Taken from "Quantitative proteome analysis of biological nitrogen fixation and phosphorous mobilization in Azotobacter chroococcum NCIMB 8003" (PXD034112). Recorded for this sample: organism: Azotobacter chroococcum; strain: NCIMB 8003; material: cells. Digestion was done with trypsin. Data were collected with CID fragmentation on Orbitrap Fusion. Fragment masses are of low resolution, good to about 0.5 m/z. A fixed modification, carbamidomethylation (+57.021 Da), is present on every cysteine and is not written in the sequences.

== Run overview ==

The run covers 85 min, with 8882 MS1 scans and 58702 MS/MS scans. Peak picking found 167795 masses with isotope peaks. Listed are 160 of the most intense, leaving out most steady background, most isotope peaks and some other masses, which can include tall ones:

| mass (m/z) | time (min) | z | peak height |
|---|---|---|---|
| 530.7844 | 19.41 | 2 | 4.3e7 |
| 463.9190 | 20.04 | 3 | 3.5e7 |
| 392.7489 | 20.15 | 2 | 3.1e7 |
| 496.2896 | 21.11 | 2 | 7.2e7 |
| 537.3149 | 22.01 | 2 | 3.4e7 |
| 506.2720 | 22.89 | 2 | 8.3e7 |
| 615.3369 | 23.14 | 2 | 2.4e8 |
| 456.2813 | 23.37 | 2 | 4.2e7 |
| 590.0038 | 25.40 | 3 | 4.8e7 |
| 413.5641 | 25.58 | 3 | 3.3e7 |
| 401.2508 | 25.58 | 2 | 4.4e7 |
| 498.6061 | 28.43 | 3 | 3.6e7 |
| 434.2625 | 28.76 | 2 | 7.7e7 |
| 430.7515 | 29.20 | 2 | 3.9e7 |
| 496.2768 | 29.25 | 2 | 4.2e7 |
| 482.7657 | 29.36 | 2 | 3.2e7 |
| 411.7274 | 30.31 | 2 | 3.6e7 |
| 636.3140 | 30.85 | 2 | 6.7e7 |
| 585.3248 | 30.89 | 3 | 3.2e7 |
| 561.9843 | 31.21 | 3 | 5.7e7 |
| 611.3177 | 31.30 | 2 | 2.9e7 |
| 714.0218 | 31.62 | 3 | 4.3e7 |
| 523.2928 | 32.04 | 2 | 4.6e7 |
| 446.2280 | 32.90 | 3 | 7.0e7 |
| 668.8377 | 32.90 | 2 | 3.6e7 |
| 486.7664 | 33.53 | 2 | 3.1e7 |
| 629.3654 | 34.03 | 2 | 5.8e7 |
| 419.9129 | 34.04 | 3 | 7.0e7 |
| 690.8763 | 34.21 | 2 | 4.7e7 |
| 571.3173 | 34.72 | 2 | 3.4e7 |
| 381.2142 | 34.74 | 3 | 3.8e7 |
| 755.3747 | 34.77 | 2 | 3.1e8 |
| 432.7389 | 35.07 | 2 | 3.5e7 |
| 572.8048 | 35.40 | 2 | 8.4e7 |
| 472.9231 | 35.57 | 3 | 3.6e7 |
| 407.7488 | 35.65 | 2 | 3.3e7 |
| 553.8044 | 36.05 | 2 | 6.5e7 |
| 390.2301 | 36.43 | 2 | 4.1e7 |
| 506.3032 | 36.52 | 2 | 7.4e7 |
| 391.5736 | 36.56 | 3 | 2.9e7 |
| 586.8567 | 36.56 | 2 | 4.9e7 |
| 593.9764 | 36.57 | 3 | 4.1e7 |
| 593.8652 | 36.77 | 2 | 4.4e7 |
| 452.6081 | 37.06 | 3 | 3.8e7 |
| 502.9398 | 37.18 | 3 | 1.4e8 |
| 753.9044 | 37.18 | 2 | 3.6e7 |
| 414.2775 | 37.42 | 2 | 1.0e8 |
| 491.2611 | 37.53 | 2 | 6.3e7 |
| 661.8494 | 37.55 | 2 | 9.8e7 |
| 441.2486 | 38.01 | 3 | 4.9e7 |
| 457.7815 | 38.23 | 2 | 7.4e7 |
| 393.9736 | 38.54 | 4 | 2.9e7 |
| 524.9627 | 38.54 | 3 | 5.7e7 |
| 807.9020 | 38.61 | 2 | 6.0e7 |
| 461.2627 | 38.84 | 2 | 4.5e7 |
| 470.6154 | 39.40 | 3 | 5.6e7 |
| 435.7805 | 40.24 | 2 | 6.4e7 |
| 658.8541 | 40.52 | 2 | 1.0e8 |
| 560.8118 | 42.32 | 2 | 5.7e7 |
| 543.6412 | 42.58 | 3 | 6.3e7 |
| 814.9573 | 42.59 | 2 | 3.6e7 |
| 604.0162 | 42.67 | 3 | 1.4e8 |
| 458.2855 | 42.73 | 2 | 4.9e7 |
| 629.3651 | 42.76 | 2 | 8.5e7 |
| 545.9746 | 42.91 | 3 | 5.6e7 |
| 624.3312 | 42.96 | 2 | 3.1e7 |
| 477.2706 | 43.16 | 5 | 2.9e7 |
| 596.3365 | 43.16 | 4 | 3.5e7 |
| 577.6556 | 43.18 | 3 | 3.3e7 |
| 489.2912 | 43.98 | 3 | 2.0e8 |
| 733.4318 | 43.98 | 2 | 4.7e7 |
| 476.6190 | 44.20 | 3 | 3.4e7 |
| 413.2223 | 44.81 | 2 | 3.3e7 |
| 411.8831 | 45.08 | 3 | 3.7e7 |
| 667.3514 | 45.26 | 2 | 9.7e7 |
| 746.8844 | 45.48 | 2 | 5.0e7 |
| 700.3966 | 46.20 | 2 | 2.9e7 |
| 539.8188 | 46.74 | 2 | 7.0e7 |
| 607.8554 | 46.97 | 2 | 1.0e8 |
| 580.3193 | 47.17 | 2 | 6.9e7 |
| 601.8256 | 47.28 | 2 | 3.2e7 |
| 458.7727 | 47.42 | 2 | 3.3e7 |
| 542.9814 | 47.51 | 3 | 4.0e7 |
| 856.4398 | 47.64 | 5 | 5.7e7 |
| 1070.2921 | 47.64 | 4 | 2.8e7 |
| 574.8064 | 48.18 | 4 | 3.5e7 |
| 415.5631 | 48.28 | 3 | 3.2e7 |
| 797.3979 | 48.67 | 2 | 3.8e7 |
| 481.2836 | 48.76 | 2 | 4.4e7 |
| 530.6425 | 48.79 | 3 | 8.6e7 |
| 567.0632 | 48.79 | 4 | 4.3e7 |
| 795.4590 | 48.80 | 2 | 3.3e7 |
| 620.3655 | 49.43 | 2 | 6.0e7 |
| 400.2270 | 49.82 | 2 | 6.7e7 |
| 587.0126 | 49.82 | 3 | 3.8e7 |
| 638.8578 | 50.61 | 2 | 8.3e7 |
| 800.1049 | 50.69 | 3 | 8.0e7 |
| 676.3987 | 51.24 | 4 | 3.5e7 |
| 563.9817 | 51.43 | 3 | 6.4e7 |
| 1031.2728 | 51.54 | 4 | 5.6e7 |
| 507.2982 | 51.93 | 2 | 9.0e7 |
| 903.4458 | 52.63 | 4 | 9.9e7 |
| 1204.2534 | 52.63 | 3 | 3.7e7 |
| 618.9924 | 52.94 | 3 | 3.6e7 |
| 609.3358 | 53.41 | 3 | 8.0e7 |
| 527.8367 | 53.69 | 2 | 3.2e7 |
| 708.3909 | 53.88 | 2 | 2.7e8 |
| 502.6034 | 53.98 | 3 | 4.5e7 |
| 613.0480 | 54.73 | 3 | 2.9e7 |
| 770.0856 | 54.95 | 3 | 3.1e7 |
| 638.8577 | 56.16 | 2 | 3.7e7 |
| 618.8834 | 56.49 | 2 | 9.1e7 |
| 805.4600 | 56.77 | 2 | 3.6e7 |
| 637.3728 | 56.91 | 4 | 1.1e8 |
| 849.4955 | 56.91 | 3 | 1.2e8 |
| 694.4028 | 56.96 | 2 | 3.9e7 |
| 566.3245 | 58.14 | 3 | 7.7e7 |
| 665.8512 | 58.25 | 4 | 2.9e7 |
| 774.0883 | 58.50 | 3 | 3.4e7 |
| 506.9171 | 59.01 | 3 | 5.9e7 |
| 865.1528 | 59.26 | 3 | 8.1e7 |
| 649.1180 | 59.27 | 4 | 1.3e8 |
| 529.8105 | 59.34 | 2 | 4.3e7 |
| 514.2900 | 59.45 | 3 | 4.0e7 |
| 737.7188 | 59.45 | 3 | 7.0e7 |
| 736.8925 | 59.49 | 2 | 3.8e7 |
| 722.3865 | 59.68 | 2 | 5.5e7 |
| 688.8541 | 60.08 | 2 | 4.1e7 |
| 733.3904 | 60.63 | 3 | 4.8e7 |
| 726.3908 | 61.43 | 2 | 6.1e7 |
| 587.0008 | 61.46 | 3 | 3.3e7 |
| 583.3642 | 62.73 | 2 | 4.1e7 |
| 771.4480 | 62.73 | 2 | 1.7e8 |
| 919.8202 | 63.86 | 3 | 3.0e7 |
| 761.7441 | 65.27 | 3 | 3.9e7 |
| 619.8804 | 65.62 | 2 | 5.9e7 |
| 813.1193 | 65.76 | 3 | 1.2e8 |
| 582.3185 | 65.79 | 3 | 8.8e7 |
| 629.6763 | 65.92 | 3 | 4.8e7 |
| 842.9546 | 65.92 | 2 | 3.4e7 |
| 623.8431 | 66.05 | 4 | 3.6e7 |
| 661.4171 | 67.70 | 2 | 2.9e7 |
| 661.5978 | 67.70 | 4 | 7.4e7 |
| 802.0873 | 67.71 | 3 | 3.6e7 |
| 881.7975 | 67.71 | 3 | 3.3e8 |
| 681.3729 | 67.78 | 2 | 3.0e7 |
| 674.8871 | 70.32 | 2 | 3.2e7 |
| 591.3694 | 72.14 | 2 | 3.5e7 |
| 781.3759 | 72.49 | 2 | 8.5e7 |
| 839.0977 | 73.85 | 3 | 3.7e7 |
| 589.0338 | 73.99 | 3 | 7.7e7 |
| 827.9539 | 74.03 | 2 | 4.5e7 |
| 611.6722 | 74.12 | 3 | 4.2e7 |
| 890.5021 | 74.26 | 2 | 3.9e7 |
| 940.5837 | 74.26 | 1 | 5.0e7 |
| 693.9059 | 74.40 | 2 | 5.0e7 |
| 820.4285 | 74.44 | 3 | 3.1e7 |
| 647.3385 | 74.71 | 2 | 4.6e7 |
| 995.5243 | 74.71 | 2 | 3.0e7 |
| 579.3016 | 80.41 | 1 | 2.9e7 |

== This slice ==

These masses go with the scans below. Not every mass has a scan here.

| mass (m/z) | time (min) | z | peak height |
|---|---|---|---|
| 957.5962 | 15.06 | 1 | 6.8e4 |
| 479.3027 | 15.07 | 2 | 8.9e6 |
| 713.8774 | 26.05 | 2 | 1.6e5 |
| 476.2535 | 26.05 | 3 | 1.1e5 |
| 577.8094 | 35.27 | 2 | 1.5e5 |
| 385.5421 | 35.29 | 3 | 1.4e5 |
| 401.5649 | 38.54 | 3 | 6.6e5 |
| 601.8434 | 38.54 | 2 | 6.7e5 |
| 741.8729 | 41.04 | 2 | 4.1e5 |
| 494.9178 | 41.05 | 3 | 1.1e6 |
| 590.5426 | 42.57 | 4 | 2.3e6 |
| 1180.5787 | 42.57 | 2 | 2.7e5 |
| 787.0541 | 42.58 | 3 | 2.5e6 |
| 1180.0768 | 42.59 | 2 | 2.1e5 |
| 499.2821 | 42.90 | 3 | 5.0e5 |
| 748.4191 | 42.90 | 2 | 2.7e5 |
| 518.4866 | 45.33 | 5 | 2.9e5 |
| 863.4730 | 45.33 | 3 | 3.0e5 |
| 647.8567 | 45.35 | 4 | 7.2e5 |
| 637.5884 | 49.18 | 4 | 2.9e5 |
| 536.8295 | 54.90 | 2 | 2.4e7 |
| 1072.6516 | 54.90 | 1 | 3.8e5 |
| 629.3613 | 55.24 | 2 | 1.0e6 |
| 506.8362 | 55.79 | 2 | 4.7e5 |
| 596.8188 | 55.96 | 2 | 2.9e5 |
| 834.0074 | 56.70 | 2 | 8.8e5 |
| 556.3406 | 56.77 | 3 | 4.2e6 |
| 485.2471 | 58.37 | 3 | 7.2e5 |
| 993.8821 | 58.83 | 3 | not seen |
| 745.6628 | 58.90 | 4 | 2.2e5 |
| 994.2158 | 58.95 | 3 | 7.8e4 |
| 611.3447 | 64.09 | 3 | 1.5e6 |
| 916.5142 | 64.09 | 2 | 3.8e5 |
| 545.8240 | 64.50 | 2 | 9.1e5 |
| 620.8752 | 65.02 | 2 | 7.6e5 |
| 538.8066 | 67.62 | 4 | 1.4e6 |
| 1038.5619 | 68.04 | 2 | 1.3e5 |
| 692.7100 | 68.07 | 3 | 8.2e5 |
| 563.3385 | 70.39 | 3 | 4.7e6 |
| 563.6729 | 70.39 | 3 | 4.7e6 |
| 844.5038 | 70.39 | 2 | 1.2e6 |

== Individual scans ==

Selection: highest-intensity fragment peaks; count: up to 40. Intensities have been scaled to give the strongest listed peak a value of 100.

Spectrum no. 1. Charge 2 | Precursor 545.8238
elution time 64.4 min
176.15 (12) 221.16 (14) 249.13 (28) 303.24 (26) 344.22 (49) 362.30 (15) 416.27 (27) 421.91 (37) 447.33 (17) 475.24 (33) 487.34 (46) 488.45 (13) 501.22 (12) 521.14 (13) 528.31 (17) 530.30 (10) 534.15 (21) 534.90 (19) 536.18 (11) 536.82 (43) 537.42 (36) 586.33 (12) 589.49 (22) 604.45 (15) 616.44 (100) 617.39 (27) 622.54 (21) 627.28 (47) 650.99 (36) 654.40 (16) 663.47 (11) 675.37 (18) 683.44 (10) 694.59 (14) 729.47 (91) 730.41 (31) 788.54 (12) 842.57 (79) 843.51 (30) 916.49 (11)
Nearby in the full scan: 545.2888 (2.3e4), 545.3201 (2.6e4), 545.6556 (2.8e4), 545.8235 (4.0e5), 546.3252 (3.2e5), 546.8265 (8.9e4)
Top candidate: FTIIEALQR
Posterior probability: 99%
Not ruled out: none close
Annotated peaks: 616.44 (y5), 729.47 (y6), 842.57 (y7), 344.22 (b3-H2O), 487.34 (y4), 536.82 (precursor-H2O(2+)), 421.91 (y7(2+)), 475.24 (b4), 730.41 (y6 isotope), 843.51 (y7 isotope), 249.13 (b2), 617.39 (y5 isotope), 416.27 (y3), 303.24 (y2), 675.37 (b6), 447.33 (a4), 604.45 (b5), 362.30 (b3), 221.16 (a2), 488.45 (y4 isotope), 788.54 (b7), 586.33 (b5-H2O), 916.49 (b8)

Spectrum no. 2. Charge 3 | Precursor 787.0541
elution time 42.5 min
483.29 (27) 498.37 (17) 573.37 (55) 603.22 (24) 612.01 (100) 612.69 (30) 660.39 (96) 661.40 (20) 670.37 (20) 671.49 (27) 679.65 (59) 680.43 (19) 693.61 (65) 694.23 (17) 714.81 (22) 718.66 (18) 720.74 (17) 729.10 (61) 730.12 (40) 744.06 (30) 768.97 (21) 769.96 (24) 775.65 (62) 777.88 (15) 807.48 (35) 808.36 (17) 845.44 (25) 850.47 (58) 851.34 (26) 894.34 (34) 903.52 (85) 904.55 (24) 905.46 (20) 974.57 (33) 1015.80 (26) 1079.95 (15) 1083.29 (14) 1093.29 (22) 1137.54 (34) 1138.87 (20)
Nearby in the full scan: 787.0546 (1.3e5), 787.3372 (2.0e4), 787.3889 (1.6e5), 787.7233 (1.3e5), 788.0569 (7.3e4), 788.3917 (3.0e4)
Top candidate: LSEAIRHWNDYANESGQNVR
Posterior probability: 50%
Not ruled out: LSEALRHWNDYANESGQNVR, probability 50%
Leucine and isoleucine cannot be told apart here.
Annotated peaks for the leading candidate: 612.01 (b10(2+)), 660.39 (y6), 903.52 (y8), 693.61 (b11(2+)), 729.10 (b12(2+)), 850.47 (b14(2+)), 573.37 (y5), 807.48 (b7), 894.34 (b15(2+)), 1137.54 (y10), 974.57 (y9), 1015.80 (y17(2+)), 845.44 (y14(2+)), 904.55 (y8 isotope), 1093.29 (b19(2+)), 670.37 (b6), 661.40 (y6 isotope), 498.37 (y4-H2O), 808.36 (b7 isotope), 1079.95 (y18(2+))

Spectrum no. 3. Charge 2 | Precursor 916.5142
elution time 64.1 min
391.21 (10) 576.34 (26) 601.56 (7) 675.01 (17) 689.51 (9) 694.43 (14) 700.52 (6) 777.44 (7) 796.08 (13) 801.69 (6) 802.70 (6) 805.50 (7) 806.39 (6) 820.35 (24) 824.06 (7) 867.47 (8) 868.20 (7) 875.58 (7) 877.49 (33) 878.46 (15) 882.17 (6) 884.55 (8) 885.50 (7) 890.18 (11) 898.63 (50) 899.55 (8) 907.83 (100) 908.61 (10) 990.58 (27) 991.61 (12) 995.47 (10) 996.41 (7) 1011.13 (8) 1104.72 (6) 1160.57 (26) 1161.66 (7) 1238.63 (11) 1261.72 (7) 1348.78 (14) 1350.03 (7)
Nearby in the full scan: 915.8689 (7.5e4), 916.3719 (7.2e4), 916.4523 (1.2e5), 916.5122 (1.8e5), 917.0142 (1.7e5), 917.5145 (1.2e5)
Top candidate: QILESTGLLGMIGKSER
Posterior probability: 99%
Not ruled out: none close
Annotated peaks: 907.83 (precursor-H2O(2+)), 877.49 (y8), 990.58 (y9), 1160.57 (y11), 576.34 (y5), 820.35 (y7), 675.01 (y13(2+)), 878.46 (y8 isotope), 1348.78 (y13), 796.08 (y15(2+)), 991.61 (y9 isotope), 1238.63 (b12-H2O), 391.21 (y3), 689.51 (y6), 1161.66 (y11 isotope), 1261.72 (y12)

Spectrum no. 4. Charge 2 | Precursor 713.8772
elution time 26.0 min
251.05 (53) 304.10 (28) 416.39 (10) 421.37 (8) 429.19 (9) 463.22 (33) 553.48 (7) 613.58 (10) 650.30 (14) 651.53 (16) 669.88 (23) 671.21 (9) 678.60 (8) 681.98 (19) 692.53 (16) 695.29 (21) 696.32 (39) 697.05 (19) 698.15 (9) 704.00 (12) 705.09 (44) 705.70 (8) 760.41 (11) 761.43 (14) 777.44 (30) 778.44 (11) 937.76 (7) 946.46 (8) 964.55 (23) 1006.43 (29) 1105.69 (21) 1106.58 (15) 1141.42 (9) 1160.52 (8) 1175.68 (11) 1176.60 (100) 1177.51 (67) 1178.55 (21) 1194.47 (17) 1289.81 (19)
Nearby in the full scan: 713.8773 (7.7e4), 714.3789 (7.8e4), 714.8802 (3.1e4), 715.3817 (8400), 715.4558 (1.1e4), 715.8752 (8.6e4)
Top candidate: HLAVNDQSVTQSK
Posterior probability: 99%
Not ruled out: none close
Annotated peaks: 1176.60 (y11), 1177.51 (y11 isotope), 251.05 (b2), 705.09 (precursor-H2O(2+)), 463.22 (y4), 777.44 (y7), 1006.43 (y9), 304.10 (b3-H2O), 964.55 (b9), 1105.69 (y10), 1289.81 (y12), 1106.58 (y10 isotope), 761.43 (b7-NH3), 650.30 (b6), 760.41 (b7-H2O or y7-NH3), 1175.68 (b11-H2O), 778.44 (b7), 421.37 (b4), 946.46 (b9-H2O), 553.48 (y10(2+))

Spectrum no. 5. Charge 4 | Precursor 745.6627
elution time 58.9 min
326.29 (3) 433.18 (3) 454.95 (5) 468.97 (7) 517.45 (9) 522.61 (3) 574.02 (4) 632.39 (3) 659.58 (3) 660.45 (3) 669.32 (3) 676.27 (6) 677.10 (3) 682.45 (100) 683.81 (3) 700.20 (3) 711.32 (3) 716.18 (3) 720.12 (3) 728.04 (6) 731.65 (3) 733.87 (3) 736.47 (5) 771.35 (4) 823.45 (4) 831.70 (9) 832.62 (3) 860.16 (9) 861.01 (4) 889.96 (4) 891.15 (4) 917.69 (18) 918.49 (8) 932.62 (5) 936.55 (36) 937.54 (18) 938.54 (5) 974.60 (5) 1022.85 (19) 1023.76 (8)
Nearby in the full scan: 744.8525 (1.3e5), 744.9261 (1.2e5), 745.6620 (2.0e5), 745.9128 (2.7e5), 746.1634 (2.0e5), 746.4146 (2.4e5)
Top candidate: IAQERAPGLPIDGPLQYDAASVASVGKQK
Posterior probability: 90%
Not ruled out: none close
Annotated peaks: 682.45 (y20(3+)), 936.55 (b9), 1022.85 (y20(2+)), 917.69 (y18(2+)), 937.54 (b9 isotope), 860.16 (y17(2+)), 831.70 (y16(2+)), 517.45 (b10(2+)), 974.60 (y10), 823.45 (b8), 669.32 (b6)

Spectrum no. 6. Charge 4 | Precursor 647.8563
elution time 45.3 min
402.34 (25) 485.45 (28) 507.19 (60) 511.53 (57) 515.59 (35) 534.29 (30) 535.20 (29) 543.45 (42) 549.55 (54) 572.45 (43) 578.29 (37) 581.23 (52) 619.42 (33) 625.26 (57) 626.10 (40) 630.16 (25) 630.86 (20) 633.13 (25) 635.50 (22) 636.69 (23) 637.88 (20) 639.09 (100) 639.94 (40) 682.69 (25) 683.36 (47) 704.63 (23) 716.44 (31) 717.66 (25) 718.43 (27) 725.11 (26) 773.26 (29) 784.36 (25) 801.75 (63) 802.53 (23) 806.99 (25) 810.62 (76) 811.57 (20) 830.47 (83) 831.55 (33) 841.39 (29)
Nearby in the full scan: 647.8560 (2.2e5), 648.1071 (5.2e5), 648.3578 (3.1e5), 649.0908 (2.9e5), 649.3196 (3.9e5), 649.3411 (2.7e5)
Top candidate: WRNPETGKPELVHTLNGSGLAVGR
Posterior probability: 99%
Not ruled out: none close
Annotated peaks: 830.47 (y9), 810.62 (y16(2+)), 683.36 (b5), 572.45 (y6), 831.55 (y9 isotope), 716.44 (y8), 841.39 (b7), 773.26 (b13(2+)), 485.45 (b8(2+)), 784.36 (b6), 402.34 (y4), 704.63 (b12(2+))

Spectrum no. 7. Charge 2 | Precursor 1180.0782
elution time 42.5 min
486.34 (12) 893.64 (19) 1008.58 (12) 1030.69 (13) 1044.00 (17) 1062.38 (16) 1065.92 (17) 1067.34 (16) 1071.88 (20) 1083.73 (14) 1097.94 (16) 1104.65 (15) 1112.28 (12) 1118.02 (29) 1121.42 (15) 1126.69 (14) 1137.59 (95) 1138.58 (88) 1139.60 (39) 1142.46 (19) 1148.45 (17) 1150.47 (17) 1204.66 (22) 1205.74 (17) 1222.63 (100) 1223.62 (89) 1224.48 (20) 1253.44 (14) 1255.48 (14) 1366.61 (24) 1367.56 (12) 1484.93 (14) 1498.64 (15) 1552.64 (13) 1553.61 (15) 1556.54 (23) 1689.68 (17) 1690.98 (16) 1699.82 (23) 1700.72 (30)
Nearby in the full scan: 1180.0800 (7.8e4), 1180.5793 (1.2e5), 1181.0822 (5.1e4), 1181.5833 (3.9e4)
Top candidate: LSEAIRHWNDYANESGQNVR
Posterior probability: 45%
Not ruled out: LSEALRHWNDYANESGQNVR, probability 45%
Leucine and isoleucine cannot be told apart here.
Annotated peaks for the leading candidate: 1222.63 (b10), 1137.59 (y10), 1223.62 (b10 isotope), 1700.72 (b14 isotope), 1366.61 (y12), 1699.82 (b14), 1204.66 (b10-H2O), 1689.68 (y14), 1205.74 (b10-H2O isotope), 1552.64 (y13), 486.34 (a5), 1367.56 (y12 isotope)

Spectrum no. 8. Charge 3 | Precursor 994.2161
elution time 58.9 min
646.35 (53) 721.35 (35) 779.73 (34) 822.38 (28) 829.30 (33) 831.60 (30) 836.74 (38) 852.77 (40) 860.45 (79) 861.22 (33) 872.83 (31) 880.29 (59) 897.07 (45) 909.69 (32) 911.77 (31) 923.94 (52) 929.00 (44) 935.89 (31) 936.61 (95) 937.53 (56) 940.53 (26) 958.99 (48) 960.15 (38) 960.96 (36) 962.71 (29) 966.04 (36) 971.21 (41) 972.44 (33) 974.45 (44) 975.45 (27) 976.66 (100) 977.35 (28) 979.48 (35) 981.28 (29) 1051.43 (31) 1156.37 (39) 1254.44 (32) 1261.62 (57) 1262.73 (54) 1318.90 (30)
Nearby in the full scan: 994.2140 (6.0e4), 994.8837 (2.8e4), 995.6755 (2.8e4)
Top candidate: IAQERAPGLPIDGPLQYDAASVASVGKQK with an M+1 precursor
Posterior probability: 90%
Not ruled out: none close
Annotated peaks: 936.61 (b9), 860.45 (y17(2+)), 1261.62 (b12), 937.53 (b9 isotope), 1262.73 (b12 isotope), 646.35 (y6), 974.45 (y10), 1156.37 (y23(2+)), 829.30 (b16(2+)), 831.60 (y16(2+)), 1318.90 (b13), 822.38 (y16-H2O(2+)), 975.45 (y10 isotope)

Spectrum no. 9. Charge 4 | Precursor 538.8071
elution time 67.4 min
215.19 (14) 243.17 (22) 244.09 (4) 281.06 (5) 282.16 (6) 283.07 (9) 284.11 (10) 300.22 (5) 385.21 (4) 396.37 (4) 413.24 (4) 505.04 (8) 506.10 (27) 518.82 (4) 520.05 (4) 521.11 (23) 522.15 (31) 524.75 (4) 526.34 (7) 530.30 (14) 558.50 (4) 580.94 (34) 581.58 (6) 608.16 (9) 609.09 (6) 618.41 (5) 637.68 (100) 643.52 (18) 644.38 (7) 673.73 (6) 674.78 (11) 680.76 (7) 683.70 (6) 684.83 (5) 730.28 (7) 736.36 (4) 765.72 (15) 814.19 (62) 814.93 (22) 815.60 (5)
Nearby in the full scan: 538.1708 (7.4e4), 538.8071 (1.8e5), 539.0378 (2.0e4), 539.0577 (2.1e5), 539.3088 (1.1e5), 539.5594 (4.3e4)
Top candidate: LEGIIPALESSHALAEAFKR
Posterior probability: 99%
Not ruled out: none close
Annotated peaks: 637.68 (y18(3+)), 814.19 (y15(2+)), 580.94 (y16(3+)), 522.15 (y9(2+)), 521.11 (y4), 243.17 (b2), 765.72 (y14(2+)), 215.19 (a2), 526.34 (b5), 282.16 (b3-H2O), 300.22 (b3), 413.24 (b4)

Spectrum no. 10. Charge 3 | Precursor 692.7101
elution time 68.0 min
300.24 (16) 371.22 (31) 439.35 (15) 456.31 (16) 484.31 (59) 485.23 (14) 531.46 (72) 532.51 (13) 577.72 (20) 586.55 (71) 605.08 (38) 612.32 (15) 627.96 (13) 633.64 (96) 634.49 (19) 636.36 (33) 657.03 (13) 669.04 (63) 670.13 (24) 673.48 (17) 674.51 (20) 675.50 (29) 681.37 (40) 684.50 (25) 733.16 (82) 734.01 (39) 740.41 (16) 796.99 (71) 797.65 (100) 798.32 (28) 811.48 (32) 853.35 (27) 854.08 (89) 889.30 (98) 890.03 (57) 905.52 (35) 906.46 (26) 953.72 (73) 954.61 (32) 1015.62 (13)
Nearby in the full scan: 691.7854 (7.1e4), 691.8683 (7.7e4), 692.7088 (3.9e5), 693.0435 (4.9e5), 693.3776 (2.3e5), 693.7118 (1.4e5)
Top candidate: GLEALQQAGFRPDYLEIR
Posterior probability: 99%
Not ruled out: none close
Annotated peaks: 889.30 (y15(2+)), 633.64 (y10(2+)), 733.16 (y12(2+)), 953.72 (y16(2+)), 586.55 (b11(2+)), 796.99 (y13(2+)), 669.04 (y11(2+)), 484.31 (b5), 605.08 (y9(2+)), 905.52 (y7), 636.36 (y16(3+)), 811.48 (b8), 371.22 (b4), 675.50 (y5-H2O), 853.35 (y14(2+)), 906.46 (y7 isotope), 456.31 (a5), 740.41 (b7), 300.24 (b3), 612.32 (b6), 485.23 (b5 isotope), 1015.62 (b10)

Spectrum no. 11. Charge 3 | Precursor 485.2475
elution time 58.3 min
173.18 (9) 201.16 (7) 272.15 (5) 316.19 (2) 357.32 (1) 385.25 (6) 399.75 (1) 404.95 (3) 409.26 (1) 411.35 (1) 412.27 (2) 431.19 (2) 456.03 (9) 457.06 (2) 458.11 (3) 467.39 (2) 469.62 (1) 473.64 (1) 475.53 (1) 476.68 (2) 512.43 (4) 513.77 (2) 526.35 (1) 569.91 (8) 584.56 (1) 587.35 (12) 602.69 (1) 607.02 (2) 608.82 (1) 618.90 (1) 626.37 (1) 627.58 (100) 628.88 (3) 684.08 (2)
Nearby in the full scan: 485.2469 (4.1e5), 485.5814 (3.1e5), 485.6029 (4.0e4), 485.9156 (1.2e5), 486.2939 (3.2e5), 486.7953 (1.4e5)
Top candidate: SLDDLSWDIHPR
Posterior probability: 99%
Not ruled out: none close
Annotated peaks: 627.58 (y10(2+)), 456.03 (y7(2+)), 173.18 (a2), 569.91 (y9(2+)), 201.16 (b2), 272.15 (y2), 512.43 (y8(2+)), 412.27 (y6(2+))

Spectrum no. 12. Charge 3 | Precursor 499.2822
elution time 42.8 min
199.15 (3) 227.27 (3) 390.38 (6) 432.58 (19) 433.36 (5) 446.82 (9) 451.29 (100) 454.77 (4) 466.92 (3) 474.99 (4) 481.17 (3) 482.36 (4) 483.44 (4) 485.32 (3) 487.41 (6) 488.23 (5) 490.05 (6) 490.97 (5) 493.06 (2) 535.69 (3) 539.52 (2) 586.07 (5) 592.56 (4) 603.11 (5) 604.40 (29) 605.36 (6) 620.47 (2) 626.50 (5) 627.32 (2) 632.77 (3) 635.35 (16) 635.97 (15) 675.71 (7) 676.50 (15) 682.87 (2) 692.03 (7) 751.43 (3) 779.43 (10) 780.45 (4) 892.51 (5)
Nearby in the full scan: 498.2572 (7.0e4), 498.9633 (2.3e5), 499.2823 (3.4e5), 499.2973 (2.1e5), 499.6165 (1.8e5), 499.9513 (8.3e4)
Top candidate: ILNHGEDITATLAK
Posterior probability: 99%
Not ruled out: none close
Annotated peaks: 604.40 (y6), 432.58 (y4), 635.35 (y12(2+)), 779.43 (b7), 446.82 (b8(2+)), 692.03 (y13(2+)), 605.36 (y6 isotope), 390.38 (b7(2+)), 892.51 (b8), 780.45 (b7 isotope), 227.27 (b2), 485.32 (y5-H2O), 199.15 (a2)

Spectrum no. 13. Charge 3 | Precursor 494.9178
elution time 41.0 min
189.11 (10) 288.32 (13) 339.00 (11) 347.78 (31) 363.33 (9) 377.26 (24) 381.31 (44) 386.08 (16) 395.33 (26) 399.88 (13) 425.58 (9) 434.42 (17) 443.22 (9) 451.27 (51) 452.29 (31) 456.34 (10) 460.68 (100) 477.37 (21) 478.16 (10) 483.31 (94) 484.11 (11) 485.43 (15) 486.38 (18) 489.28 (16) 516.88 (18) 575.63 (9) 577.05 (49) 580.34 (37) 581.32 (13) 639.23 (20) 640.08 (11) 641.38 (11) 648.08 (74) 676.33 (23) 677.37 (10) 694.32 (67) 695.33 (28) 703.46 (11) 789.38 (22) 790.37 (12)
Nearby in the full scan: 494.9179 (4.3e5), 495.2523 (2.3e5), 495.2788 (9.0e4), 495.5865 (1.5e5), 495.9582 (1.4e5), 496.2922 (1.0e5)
Top candidate: STSRDEINEYLR
Posterior probability: 99%
Not ruled out: none close
Annotated peaks: 648.08 (y10(2+)), 694.32 (y5), 451.27 (y3), 580.34 (y4), 347.78 (y5(2+)), 695.33 (y5 isotope), 395.33 (b7(2+) or y6-H2O(2+)), 676.33 (b6), 789.38 (b7), 516.88 (b9(2+)), 581.32 (y4 isotope), 288.32 (y2), 790.37 (b7 isotope), 189.11 (b2), 443.22 (b8-H2O(2+))

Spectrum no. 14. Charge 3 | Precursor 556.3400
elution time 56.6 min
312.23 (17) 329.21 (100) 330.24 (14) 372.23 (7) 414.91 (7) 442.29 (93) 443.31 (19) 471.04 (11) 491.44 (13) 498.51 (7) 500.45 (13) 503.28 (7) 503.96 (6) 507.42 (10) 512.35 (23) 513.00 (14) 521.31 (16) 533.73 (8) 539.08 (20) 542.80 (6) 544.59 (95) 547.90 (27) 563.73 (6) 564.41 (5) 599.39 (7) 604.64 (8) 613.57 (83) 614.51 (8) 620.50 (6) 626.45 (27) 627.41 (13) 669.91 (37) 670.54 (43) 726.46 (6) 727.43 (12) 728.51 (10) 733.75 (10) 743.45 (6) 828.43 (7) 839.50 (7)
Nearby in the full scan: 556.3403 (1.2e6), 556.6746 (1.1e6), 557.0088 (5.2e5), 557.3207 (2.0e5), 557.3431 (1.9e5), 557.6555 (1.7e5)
Top candidate: AKQADIVITTALIPGR
Posterior probability: 99%
Not ruled out: none close
Annotated peaks: 329.21 (y3), 442.29 (y4), 613.57 (b12(2+)), 670.54 (y13(2+)), 669.91 (b13(2+)), 626.45 (y6), 547.90 (b11-H2O(2+)), 443.31 (y4 isotope), 312.23 (y3-NH3), 521.31 (b10(2+) or y10(2+)), 727.43 (y7), 471.04 (b9(2+)), 414.91 (y8(2+)), 599.39 (a6), 839.50 (b8), 828.43 (y8), 726.46 (b7)

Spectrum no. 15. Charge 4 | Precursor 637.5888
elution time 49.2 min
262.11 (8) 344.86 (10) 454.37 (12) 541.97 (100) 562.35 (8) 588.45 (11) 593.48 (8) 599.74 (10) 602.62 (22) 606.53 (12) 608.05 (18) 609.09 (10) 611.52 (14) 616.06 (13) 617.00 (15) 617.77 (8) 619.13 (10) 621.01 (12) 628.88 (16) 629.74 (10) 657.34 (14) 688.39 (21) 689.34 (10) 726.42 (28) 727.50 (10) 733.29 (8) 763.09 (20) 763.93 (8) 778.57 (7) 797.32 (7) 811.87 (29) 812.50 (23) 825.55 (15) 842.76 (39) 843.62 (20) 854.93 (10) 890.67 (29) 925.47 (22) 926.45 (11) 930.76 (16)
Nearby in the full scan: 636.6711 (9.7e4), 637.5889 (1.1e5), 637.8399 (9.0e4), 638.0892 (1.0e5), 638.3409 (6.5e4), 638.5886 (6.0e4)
Top candidate: QYRYDAKPPEFLLTHPVTESR
Posterior probability: 90%
Not ruled out: none close
Annotated peaks: 541.97 (y14(3+)), 811.87 (b13(2+) or y14(2+)), 726.42 (b5), 925.47 (b7), 688.39 (y6), 930.76 (b15(2+)), 825.55 (y7), 611.52 (b4), 616.06 (b10-H2O(2+)), 621.01 (b15(3+)), 727.50 (b5 isotope), 344.86 (y6(2+)), 689.34 (y6 isotope), 593.48 (b4-H2O), 262.11 (y2), 797.32 (b6)

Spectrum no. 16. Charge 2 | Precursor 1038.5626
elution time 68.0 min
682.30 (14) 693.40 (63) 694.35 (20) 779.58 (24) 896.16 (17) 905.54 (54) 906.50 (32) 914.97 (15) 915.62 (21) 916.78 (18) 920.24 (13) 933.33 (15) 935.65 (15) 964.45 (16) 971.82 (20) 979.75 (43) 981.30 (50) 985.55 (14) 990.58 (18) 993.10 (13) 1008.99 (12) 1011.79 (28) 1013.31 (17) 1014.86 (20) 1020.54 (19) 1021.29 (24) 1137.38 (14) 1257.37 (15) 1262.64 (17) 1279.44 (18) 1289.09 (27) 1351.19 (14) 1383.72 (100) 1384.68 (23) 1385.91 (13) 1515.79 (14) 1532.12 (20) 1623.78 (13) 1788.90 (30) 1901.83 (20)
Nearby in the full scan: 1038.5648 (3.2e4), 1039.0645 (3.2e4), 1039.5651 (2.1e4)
Top candidate: GLEALQQAGFRPDYLEIR
Posterior probability: 60%
Not ruled out: none close
Annotated peaks: 1383.72 (b13), 693.40 (y5), 905.54 (y7), 906.50 (y7 isotope), 1788.90 (b16), 1384.68 (b13 isotope), 694.35 (y5 isotope)

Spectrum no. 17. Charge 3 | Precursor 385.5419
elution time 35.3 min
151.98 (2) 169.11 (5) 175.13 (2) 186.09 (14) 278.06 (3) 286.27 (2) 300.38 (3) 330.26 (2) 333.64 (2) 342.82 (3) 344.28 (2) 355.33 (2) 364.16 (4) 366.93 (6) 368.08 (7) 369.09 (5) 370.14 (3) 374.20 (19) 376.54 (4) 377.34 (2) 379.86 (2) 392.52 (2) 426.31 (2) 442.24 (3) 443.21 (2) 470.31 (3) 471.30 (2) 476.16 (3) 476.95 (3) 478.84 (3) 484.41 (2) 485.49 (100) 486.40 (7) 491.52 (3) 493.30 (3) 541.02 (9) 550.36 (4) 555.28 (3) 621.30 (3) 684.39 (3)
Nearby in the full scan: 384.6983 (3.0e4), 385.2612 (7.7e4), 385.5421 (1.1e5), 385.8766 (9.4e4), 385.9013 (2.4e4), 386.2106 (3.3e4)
Top candidate: GQWVELTHGK
Posterior probability: 99%
Not ruled out: none close
Annotated peaks: 485.49 (y8(2+)), 169.11 (b2-NH3), 342.82 (y6(2+)), 555.28 (y5), 684.39 (y6), 442.24 (y4)

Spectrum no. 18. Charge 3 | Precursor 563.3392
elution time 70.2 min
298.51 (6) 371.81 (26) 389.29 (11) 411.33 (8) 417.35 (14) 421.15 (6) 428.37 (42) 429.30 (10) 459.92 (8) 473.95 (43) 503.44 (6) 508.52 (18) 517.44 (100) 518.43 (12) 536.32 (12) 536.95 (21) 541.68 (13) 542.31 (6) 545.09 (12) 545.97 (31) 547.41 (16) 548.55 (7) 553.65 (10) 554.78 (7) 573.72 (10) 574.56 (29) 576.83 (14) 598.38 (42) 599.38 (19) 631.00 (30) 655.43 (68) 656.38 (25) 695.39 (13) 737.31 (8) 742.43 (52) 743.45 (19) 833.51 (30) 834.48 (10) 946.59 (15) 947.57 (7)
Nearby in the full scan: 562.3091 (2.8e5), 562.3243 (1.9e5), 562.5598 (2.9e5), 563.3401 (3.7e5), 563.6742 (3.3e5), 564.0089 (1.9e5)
Top candidate: FKLFPAEISGGIPALK
Posterior probability: 99%
Not ruled out: none close
Annotated peaks: 517.44 (b9(2+)), 655.43 (y7), 742.43 (y8), 473.95 (b8(2+)), 428.37 (y4), 598.38 (y6), 545.97 (b10(2+)), 631.00 (b12(2+)), 833.51 (b7), 574.56 (b11(2+)), 371.81 (y8(2+)), 656.38 (y7 isotope), 536.95 (b10-H2O(2+)), 599.38 (y6 isotope), 743.45 (y8 isotope), 946.59 (b8), 417.35 (b7(2+)), 576.83 (y12(2+)), 536.32 (b4), 389.29 (b3), 834.48 (b7 isotope), 429.30 (y4 isotope), 411.33 (y4-NH3), 947.57 (b8 isotope)

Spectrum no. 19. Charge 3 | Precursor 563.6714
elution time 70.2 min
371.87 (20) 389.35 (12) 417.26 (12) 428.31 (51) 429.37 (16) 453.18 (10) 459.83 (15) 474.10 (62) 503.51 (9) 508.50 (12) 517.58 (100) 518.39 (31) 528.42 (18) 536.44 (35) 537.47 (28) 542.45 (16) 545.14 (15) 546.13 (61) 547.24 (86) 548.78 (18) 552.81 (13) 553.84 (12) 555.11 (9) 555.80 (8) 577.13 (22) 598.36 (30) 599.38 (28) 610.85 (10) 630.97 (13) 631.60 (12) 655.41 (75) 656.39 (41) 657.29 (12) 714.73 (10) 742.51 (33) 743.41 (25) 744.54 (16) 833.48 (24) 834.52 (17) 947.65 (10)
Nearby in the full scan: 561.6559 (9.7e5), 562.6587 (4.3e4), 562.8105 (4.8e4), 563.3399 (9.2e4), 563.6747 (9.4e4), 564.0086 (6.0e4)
Top candidate: FKLFPAEISGGIPALK with an M+1 precursor
Posterior probability: 99%
Not ruled out: none close
Annotated peaks: 517.58 (b9(2+)), 655.41 (y7), 474.10 (b8(2+)), 546.13 (b10(2+)), 428.31 (y4), 656.39 (y7 isotope), 536.44 (b4), 742.51 (y8), 598.36 (y6), 833.48 (b7), 577.13 (y12(2+)), 371.87 (y8(2+)), 528.42 (y11(2+)), 429.37 (y4 isotope), 630.97 (b12(2+)), 389.35 (b3), 417.26 (b7(2+))

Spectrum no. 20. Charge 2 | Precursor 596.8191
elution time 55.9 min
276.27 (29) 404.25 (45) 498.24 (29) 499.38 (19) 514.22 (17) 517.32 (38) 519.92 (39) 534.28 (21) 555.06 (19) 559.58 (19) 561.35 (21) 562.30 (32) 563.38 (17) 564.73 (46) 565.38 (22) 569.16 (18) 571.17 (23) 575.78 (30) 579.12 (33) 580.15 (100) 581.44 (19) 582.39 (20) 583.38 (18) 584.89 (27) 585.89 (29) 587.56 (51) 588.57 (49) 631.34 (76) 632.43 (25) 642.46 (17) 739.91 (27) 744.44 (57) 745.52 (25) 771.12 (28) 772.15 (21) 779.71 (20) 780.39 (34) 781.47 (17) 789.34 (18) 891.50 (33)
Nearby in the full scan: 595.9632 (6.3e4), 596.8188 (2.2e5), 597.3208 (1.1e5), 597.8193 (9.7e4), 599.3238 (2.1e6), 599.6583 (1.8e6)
Top candidate: GPFM[+15.9949]INLQTR
Posterior probability: 99%
Not ruled out: none close
Annotated peaks: 631.34 (y5), 744.44 (y6), 587.56 (precursor-H2O(2+)), 404.25 (y3), 519.92 (y8(2+)), 517.32 (y4), 891.50 (y7), 562.30 (b5), 276.27 (y2), 632.43 (y5 isotope), 745.52 (y6 isotope), 534.28 (a5), 789.34 (b7)

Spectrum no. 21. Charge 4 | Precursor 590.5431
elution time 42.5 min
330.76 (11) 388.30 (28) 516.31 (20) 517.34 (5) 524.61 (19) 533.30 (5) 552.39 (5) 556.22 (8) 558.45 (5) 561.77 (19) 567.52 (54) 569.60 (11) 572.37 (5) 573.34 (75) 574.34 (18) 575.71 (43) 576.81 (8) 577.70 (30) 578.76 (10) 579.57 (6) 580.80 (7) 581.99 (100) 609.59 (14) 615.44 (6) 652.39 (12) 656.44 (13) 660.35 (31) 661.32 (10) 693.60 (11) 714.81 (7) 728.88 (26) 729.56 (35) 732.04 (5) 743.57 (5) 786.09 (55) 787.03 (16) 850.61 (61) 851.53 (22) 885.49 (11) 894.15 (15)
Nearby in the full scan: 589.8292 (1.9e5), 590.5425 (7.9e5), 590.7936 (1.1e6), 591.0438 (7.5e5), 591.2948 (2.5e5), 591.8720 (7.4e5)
Top candidate: LSEAIRHWNDYANESGQNVR
Posterior probability: 45%
Not ruled out: LSEALRHWNDYANESGQNVR, probability 45%
Leucine and isoleucine cannot be told apart here.
Annotated peaks for the leading candidate: 573.34 (y5), 850.61 (b14(2+)), 786.09 (b13(2+)), 567.52 (b14(3+)), 660.35 (y6), 388.30 (y3), 728.88 (b12(2+)), 516.31 (y4), 524.61 (b13(3+)), 574.34 (y5 isotope), 894.15 (b15(2+)), 330.76 (y6(2+)), 693.60 (b11(2+)), 569.60 (y10(2+)), 661.32 (y6 isotope), 556.22 (y5-NH3), 615.44 (b16(3+)), 517.34 (y4 isotope)

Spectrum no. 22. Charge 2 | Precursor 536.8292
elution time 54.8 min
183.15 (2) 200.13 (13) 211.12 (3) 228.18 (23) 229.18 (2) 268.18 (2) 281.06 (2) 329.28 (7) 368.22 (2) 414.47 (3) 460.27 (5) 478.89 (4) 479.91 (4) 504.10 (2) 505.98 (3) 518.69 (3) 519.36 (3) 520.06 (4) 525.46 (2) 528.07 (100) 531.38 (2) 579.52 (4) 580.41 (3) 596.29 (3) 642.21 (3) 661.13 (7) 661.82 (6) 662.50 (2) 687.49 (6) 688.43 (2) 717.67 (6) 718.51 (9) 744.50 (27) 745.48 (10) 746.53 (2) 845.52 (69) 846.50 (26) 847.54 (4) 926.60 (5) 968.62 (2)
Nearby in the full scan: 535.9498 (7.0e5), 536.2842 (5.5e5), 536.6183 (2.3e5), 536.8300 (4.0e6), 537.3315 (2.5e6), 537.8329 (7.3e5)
Top candidate: NLTGGVASLIK
Posterior probability: 99%
Not ruled out: none close
Annotated peaks: 528.07 (precursor-H2O(2+)), 845.52 (y9), 744.50 (y8), 846.50 (y9 isotope), 228.18 (b2), 200.13 (a2), 745.48 (y8 isotope), 329.28 (b3), 687.49 (y7), 926.60 (b10), 460.27 (y4), 479.91 (y10(2+)), 596.29 (b7-NH3), 211.12 (b2-NH3), 368.22 (b4-H2O), 531.38 (y5), 688.43 (y7 isotope)

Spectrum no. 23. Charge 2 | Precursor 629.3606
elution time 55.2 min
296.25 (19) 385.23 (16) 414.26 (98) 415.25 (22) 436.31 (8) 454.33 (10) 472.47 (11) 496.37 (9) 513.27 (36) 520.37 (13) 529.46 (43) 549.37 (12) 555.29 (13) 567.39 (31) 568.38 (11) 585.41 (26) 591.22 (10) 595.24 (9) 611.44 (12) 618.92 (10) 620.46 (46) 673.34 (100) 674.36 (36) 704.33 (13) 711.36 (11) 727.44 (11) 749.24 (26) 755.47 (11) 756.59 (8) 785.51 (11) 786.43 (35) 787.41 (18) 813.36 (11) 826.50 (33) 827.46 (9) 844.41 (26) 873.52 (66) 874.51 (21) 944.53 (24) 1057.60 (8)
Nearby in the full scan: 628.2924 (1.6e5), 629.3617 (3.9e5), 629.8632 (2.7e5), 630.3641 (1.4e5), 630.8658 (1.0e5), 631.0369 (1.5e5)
Top candidate: VTLASICVPAAR
Posterior probability: 99%
Not ruled out: none close
Annotated peaks: 673.34 (y6), 414.26 (y4), 873.52 (y8), 620.46 (precursor-H2O(2+)), 529.46 (y10(2+)), 513.27 (y5), 674.36 (y6 isotope), 786.43 (y7), 826.50 (b8-H2O), 567.39 (b6-H2O), 585.41 (b6), 844.41 (b8), 944.53 (y9), 415.25 (y4 isotope), 874.51 (y8 isotope), 296.25 (b3-H2O), 787.41 (y7 isotope), 385.23 (b4), 727.44 (b7-H2O), 568.38 (b6-H2O isotope), 454.33 (b5-H2O), 496.37 (y5-NH3), 827.46 (b8-H2O isotope), 1057.60 (y10)

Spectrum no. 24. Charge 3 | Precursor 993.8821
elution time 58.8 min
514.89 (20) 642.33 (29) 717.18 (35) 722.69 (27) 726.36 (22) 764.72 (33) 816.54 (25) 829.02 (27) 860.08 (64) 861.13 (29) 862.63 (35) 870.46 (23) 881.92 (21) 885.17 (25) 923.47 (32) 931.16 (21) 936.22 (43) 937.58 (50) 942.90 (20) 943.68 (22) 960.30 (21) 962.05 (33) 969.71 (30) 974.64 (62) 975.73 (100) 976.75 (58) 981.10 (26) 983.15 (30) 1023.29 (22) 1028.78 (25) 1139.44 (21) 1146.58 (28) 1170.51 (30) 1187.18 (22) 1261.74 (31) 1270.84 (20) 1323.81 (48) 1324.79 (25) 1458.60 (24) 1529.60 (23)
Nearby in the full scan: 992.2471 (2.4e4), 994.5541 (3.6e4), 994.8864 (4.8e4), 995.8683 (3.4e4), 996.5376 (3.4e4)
Top candidate: IAQERAPGLPIDGPLQYDAASVASVGKQK
Posterior probability: 90%
Not ruled out: none close
Annotated peaks: 860.08 (y17(2+)), 974.64 (y10), 1323.81 (y13), 717.18 (y7), 764.72 (b15(2+)), 1261.74 (b12), 1146.58 (b11), 829.02 (b16(2+)), 1324.79 (y13 isotope), 816.54 (y8), 726.36 (y14(2+))

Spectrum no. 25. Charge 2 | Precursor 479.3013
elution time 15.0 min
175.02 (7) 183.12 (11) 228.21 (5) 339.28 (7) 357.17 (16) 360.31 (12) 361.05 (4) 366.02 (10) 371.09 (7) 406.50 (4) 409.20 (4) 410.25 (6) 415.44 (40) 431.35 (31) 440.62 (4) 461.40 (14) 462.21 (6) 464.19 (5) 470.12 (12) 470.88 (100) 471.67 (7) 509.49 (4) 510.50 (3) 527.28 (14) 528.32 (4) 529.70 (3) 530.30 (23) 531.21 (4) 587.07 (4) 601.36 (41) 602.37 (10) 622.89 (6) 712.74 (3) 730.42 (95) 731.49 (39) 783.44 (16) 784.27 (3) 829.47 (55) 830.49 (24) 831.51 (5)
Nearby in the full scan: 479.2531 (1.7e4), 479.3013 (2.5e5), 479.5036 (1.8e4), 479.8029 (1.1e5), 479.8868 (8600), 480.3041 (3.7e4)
Top candidate: KVEAVAGKR
Posterior probability: 99%
Not ruled out: none close
Annotated peaks: 730.42 (y7), 829.47 (y8), 601.36 (y6), 415.44 (y8(2+)), 731.49 (y7 isotope), 431.35 (y4), 830.49 (y8 isotope), 530.30 (y5), 357.17 (b3), 783.44 (b8), 527.28 (b5), 470.12 (precursor-H2O(2+)), 360.31 (y3), 366.02 (y7(2+)), 602.37 (y6 isotope), 175.02 (y1), 339.28 (b3-H2O), 410.25 (b4-H2O), 228.21 (b2), 528.32 (b5 isotope), 531.21 (y5 isotope), 784.27 (b8 isotope)

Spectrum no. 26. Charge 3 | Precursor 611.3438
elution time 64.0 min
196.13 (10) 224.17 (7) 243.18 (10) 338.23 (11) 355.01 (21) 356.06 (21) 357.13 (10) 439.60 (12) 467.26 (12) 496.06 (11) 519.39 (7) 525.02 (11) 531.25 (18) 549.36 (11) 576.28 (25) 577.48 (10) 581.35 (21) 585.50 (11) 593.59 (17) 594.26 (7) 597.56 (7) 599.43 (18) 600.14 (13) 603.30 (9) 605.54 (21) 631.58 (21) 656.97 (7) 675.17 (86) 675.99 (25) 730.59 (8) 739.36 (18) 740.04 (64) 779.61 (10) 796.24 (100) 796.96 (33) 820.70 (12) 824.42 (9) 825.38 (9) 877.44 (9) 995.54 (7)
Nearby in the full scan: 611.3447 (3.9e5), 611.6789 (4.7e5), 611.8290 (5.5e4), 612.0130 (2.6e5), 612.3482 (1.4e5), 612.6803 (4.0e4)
The same neutral mass as scan 3, at another charge and at about the same time. Shared peaks include that scan's y5, y8, y13(2+) and y15(2+).
Top candidate: QILESTGLLGMIGKSER
Posterior probability: 99%
Not ruled out: none close
Annotated peaks: 796.24 (y15(2+)), 675.17 (y13(2+)), 576.28 (y5), 605.54 (precursor-H2O(3+)), 631.58 (y12(2+)), 531.25 (y15(3+)), 739.36 (y14(2+)), 439.60 (y8(2+)), 467.26 (b4-NH3), 496.06 (y9(2+)), 338.23 (b3-NH3), 196.13 (y3(2+)), 824.42 (b8-H2O), 877.44 (y8), 730.59 (y14-H2O(2+)), 995.54 (b10-NH3), 224.17 (b2-H2O), 519.39 (y4)

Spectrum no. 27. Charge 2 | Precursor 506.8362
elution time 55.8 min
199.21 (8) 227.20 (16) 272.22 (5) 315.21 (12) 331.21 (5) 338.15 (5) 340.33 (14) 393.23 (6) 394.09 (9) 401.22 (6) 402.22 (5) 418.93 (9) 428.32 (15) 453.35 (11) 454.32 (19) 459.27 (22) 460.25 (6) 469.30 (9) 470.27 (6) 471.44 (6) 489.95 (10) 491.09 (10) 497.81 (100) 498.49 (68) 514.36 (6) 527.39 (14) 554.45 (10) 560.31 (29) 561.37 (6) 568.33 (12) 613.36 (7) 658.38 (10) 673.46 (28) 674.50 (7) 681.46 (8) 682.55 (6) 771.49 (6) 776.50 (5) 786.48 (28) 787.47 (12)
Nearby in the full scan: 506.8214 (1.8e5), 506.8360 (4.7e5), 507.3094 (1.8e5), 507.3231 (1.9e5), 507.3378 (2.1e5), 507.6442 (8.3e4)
Top candidate: LLILTGAGVR
Posterior probability: 99%
Not ruled out: none close
Annotated peaks: 497.81 (precursor-H2O(2+)), 560.31 (y6), 786.48 (y8), 673.46 (y7), 459.27 (y5), 227.20 (b2), 340.33 (b3), 787.47 (y8 isotope), 453.35 (b4), 554.45 (b5), 199.21 (a2), 674.50 (y7 isotope), 460.25 (y5 isotope), 561.37 (y6 isotope), 331.21 (y3), 402.22 (y4)

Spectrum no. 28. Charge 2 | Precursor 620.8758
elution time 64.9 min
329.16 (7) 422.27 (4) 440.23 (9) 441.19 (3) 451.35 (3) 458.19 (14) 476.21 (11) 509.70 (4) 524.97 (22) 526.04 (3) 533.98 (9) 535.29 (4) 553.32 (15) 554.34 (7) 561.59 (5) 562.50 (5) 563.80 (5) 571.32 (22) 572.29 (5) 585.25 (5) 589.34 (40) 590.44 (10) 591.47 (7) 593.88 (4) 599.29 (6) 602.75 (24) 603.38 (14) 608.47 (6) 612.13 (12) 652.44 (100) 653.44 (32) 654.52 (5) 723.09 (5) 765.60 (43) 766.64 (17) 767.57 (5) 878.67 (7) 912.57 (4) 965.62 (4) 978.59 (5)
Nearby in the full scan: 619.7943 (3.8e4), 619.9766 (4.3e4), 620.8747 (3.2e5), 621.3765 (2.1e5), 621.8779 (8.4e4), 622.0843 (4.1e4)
Top candidate: SSTSLIPILGPR
Posterior probability: 99%
Not ruled out: none close
Annotated peaks: 652.44 (y6), 765.60 (y7), 589.34 (b6), 653.44 (y6 isotope), 524.97 (y10-H2O(2+)), 571.32 (b6-H2O), 766.64 (y7 isotope), 458.19 (b5-H2O), 612.13 (precursor-H2O(2+)), 476.21 (b5), 590.44 (b6 isotope), 440.23 (y8(2+)), 533.98 (y10(2+)), 329.16 (y3), 878.67 (y8), 572.29 (b6-H2O isotope), 912.57 (b9), 965.62 (y9)

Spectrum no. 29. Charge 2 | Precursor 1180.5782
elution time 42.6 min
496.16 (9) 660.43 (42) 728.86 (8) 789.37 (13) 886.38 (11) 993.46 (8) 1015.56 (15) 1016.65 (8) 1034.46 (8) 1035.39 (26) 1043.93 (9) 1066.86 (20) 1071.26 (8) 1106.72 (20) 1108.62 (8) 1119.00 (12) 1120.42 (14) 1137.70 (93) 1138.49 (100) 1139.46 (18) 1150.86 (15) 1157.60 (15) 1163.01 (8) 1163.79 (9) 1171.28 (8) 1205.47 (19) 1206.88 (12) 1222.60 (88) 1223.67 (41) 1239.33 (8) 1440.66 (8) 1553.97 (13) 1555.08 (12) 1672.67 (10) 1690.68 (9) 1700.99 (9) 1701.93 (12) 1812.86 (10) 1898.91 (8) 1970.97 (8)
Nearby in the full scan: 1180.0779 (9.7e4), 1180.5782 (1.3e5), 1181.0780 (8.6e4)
Top candidate: LSEAIRHWNDYAN[+0.9840]ESGQNVR
Posterior probability: 30%
Not ruled out: LSEAIRHWNDYANESGQNVR with an M+1 precursor, probability 25%; LSEALRHWNDYANESGQNVR with an M+1 precursor, probability 25%; LSEAIRHWN[+0.9840]DYANESGQNVR, probability 5%
Annotated peaks for the leading candidate: 1138.49 (y10), 1222.60 (b10), 660.43 (y6), 1223.67 (b10 isotope), 1139.46 (y10 isotope), 1120.42 (y10-H2O), 789.37 (y7), 886.38 (y8-H2O), 1672.67 (y14-H2O), 496.16 (b5-H2O), 1043.93 (b18(2+)), 1690.68 (y14), 728.86 (b12(2+)), 993.46 (b8)

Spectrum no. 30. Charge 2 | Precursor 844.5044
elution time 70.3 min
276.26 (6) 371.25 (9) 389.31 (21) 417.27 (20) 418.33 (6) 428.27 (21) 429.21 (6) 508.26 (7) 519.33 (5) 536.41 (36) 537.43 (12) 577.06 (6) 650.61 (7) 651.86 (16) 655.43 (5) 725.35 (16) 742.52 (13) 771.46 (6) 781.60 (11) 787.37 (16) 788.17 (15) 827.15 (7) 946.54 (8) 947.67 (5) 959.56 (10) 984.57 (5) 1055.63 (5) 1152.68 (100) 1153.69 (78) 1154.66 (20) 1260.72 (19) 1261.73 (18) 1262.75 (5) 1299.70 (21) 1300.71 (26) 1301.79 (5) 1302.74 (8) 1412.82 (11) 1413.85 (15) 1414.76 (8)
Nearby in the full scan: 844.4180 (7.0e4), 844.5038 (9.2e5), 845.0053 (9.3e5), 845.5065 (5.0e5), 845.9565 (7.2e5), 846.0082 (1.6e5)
The same neutral mass as scan 18, at another charge and at about the same time. Recurring here: scan 18's b3, b4, b8, y4, y7, y8 and y12(2+).
Top candidate: FKLFPAEISGGIPALK
Posterior probability: 99%
Not ruled out: none close
Annotated peaks: 1152.68 (y12), 1153.69 (y12 isotope), 536.41 (b4), 428.27 (y4), 1299.70 (y13), 389.31 (b3), 1260.72 (b12), 1261.73 (b12 isotope), 725.35 (y8-NH3), 742.52 (y8), 537.43 (b4 isotope), 1412.82 (y14), 371.25 (b3-H2O), 946.54 (b8), 508.26 (a4), 650.61 (y13(2+)), 276.26 (b2), 429.21 (y4 isotope), 577.06 (y12(2+)), 984.57 (y10), 519.33 (b4-NH3), 947.67 (b8 isotope), 655.43 (y7), 1055.63 (y11)

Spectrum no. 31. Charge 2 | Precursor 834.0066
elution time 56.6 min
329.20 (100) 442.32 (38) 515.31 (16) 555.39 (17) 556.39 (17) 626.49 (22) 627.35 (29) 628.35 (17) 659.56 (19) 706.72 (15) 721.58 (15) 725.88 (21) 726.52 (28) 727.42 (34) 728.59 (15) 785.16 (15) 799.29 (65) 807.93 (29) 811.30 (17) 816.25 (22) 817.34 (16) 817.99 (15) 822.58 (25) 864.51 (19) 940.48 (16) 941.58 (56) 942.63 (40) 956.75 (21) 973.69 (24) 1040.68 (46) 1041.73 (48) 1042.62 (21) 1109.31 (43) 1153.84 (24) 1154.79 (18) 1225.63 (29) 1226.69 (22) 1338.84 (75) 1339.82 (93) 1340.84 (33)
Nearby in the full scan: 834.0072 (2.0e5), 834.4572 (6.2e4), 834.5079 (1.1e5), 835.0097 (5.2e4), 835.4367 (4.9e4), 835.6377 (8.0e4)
Same neutral mass as scan 14, at another charge and at about the same time. The peaks in common include scan 14's b7, y3, y4, y6 and y7.
Top candidate: AKQADIVITTALIPGR
Posterior probability: 99%
Not ruled out: none close
Annotated peaks: 329.20 (y3), 1339.82 (y13), 1338.84 (b13), 941.58 (y9), 1041.73 (b10), 1040.68 (y10), 942.63 (y9 isotope), 442.32 (y4), 727.42 (y7), 1340.84 (y13 isotope), 1225.63 (b12), 627.35 (b6), 726.52 (b7), 822.58 (b8-NH3), 1153.84 (y11), 626.49 (y6), 1226.69 (b12 isotope), 1042.62 (b10 isotope), 1154.79 (y11 isotope), 555.39 (y5), 940.48 (b9), 728.59 (y7 isotope)

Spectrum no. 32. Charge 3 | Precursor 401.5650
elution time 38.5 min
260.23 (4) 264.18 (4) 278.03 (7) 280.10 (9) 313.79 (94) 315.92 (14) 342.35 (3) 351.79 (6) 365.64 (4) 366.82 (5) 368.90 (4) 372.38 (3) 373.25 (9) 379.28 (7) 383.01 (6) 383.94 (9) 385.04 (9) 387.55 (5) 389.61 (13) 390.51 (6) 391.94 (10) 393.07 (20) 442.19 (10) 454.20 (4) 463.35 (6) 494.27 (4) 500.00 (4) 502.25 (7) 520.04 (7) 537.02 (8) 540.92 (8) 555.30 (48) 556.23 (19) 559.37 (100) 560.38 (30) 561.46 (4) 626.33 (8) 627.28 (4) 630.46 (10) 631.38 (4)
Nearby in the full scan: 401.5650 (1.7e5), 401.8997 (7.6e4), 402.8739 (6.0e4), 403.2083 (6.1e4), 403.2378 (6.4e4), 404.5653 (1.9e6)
Top candidate: ESDKLAGELIK
Posterior probability: 99%
Not ruled out: none close
Annotated peaks: 559.37 (y5), 313.79 (b6-H2O(2+)), 555.30 (b5-H2O), 560.38 (y5 isotope), 556.23 (b5-H2O isotope), 315.92 (y6(2+)), 442.19 (b4-H2O), 630.46 (y6), 373.25 (y3), 280.10 (y5(2+)), 626.33 (b6-H2O), 502.25 (y4), 260.23 (y2), 631.38 (y6 isotope), 627.28 (b6-H2O isotope), 372.38 (y7(2+))

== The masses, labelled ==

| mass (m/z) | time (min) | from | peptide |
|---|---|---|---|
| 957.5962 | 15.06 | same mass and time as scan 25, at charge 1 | KVEAVAGKR |
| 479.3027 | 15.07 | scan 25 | KVEAVAGKR |
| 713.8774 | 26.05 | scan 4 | HLAVNDQSVTQSK |
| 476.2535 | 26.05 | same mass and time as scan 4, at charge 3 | HLAVNDQSVTQSK |
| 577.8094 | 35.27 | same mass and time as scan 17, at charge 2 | GQWVELTHGK |
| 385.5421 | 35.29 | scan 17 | GQWVELTHGK |
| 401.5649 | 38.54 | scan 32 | ESDKLAGELIK |
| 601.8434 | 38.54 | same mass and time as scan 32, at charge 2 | ESDKLAGELIK |
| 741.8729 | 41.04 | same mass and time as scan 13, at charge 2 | STSRDEINEYLR |
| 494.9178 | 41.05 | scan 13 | STSRDEINEYLR |
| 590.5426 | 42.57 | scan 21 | LSEAIRHWNDYANESGQNVR (I or L uncertain) |
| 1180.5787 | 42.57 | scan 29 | LSEAIRHWNDYAN[+0.9840]ESGQNVR (I or L uncertain) |
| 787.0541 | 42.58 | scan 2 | LSEAIRHWNDYANESGQNVR (I or L uncertain) |
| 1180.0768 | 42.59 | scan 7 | LSEAIRHWNDYANESGQNVR (I or L uncertain) |
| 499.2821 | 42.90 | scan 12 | ILNHGEDITATLAK |
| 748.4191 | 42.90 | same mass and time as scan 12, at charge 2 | ILNHGEDITATLAK |
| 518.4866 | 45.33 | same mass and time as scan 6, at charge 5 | WRNPETGKPELVHTLNGSGLAVGR |
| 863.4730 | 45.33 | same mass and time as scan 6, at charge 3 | WRNPETGKPELVHTLNGSGLAVGR |
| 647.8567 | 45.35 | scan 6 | WRNPETGKPELVHTLNGSGLAVGR |
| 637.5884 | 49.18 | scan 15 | QYRYDAKPPEFLLTHPVTESR |
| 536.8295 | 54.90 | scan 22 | NLTGGVASLIK |
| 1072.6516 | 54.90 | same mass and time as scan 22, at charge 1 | NLTGGVASLIK |
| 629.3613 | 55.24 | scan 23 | VTLASICVPAAR |
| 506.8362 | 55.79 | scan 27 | LLILTGAGVR |
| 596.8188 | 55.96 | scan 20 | GPFM[+15.9949]INLQTR |
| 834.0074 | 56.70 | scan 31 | AKQADIVITTALIPGR |
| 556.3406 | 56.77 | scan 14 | AKQADIVITTALIPGR |
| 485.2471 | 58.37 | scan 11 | SLDDLSWDIHPR |
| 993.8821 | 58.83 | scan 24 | IAQERAPGLPIDGPLQYDAASVASVGKQK |
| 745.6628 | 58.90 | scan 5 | IAQERAPGLPIDGPLQYDAASVASVGKQK |
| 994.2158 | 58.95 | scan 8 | IAQERAPGLPIDGPLQYDAASVASVGKQK with an M+1 precursor |
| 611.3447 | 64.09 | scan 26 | QILESTGLLGMIGKSER |
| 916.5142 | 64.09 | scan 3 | QILESTGLLGMIGKSER |
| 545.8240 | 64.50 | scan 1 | FTIIEALQR |
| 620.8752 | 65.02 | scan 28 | SSTSLIPILGPR |
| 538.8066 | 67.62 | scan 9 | LEGIIPALESSHALAEAFKR |
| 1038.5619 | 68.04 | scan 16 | GLEALQQAGFRPDYLEIR (uncertain) |
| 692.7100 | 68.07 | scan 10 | GLEALQQAGFRPDYLEIR |
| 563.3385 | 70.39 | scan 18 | FKLFPAEISGGIPALK |
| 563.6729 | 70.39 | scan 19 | FKLFPAEISGGIPALK with an M+1 precursor |
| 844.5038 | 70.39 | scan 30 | FKLFPAEISGGIPALK |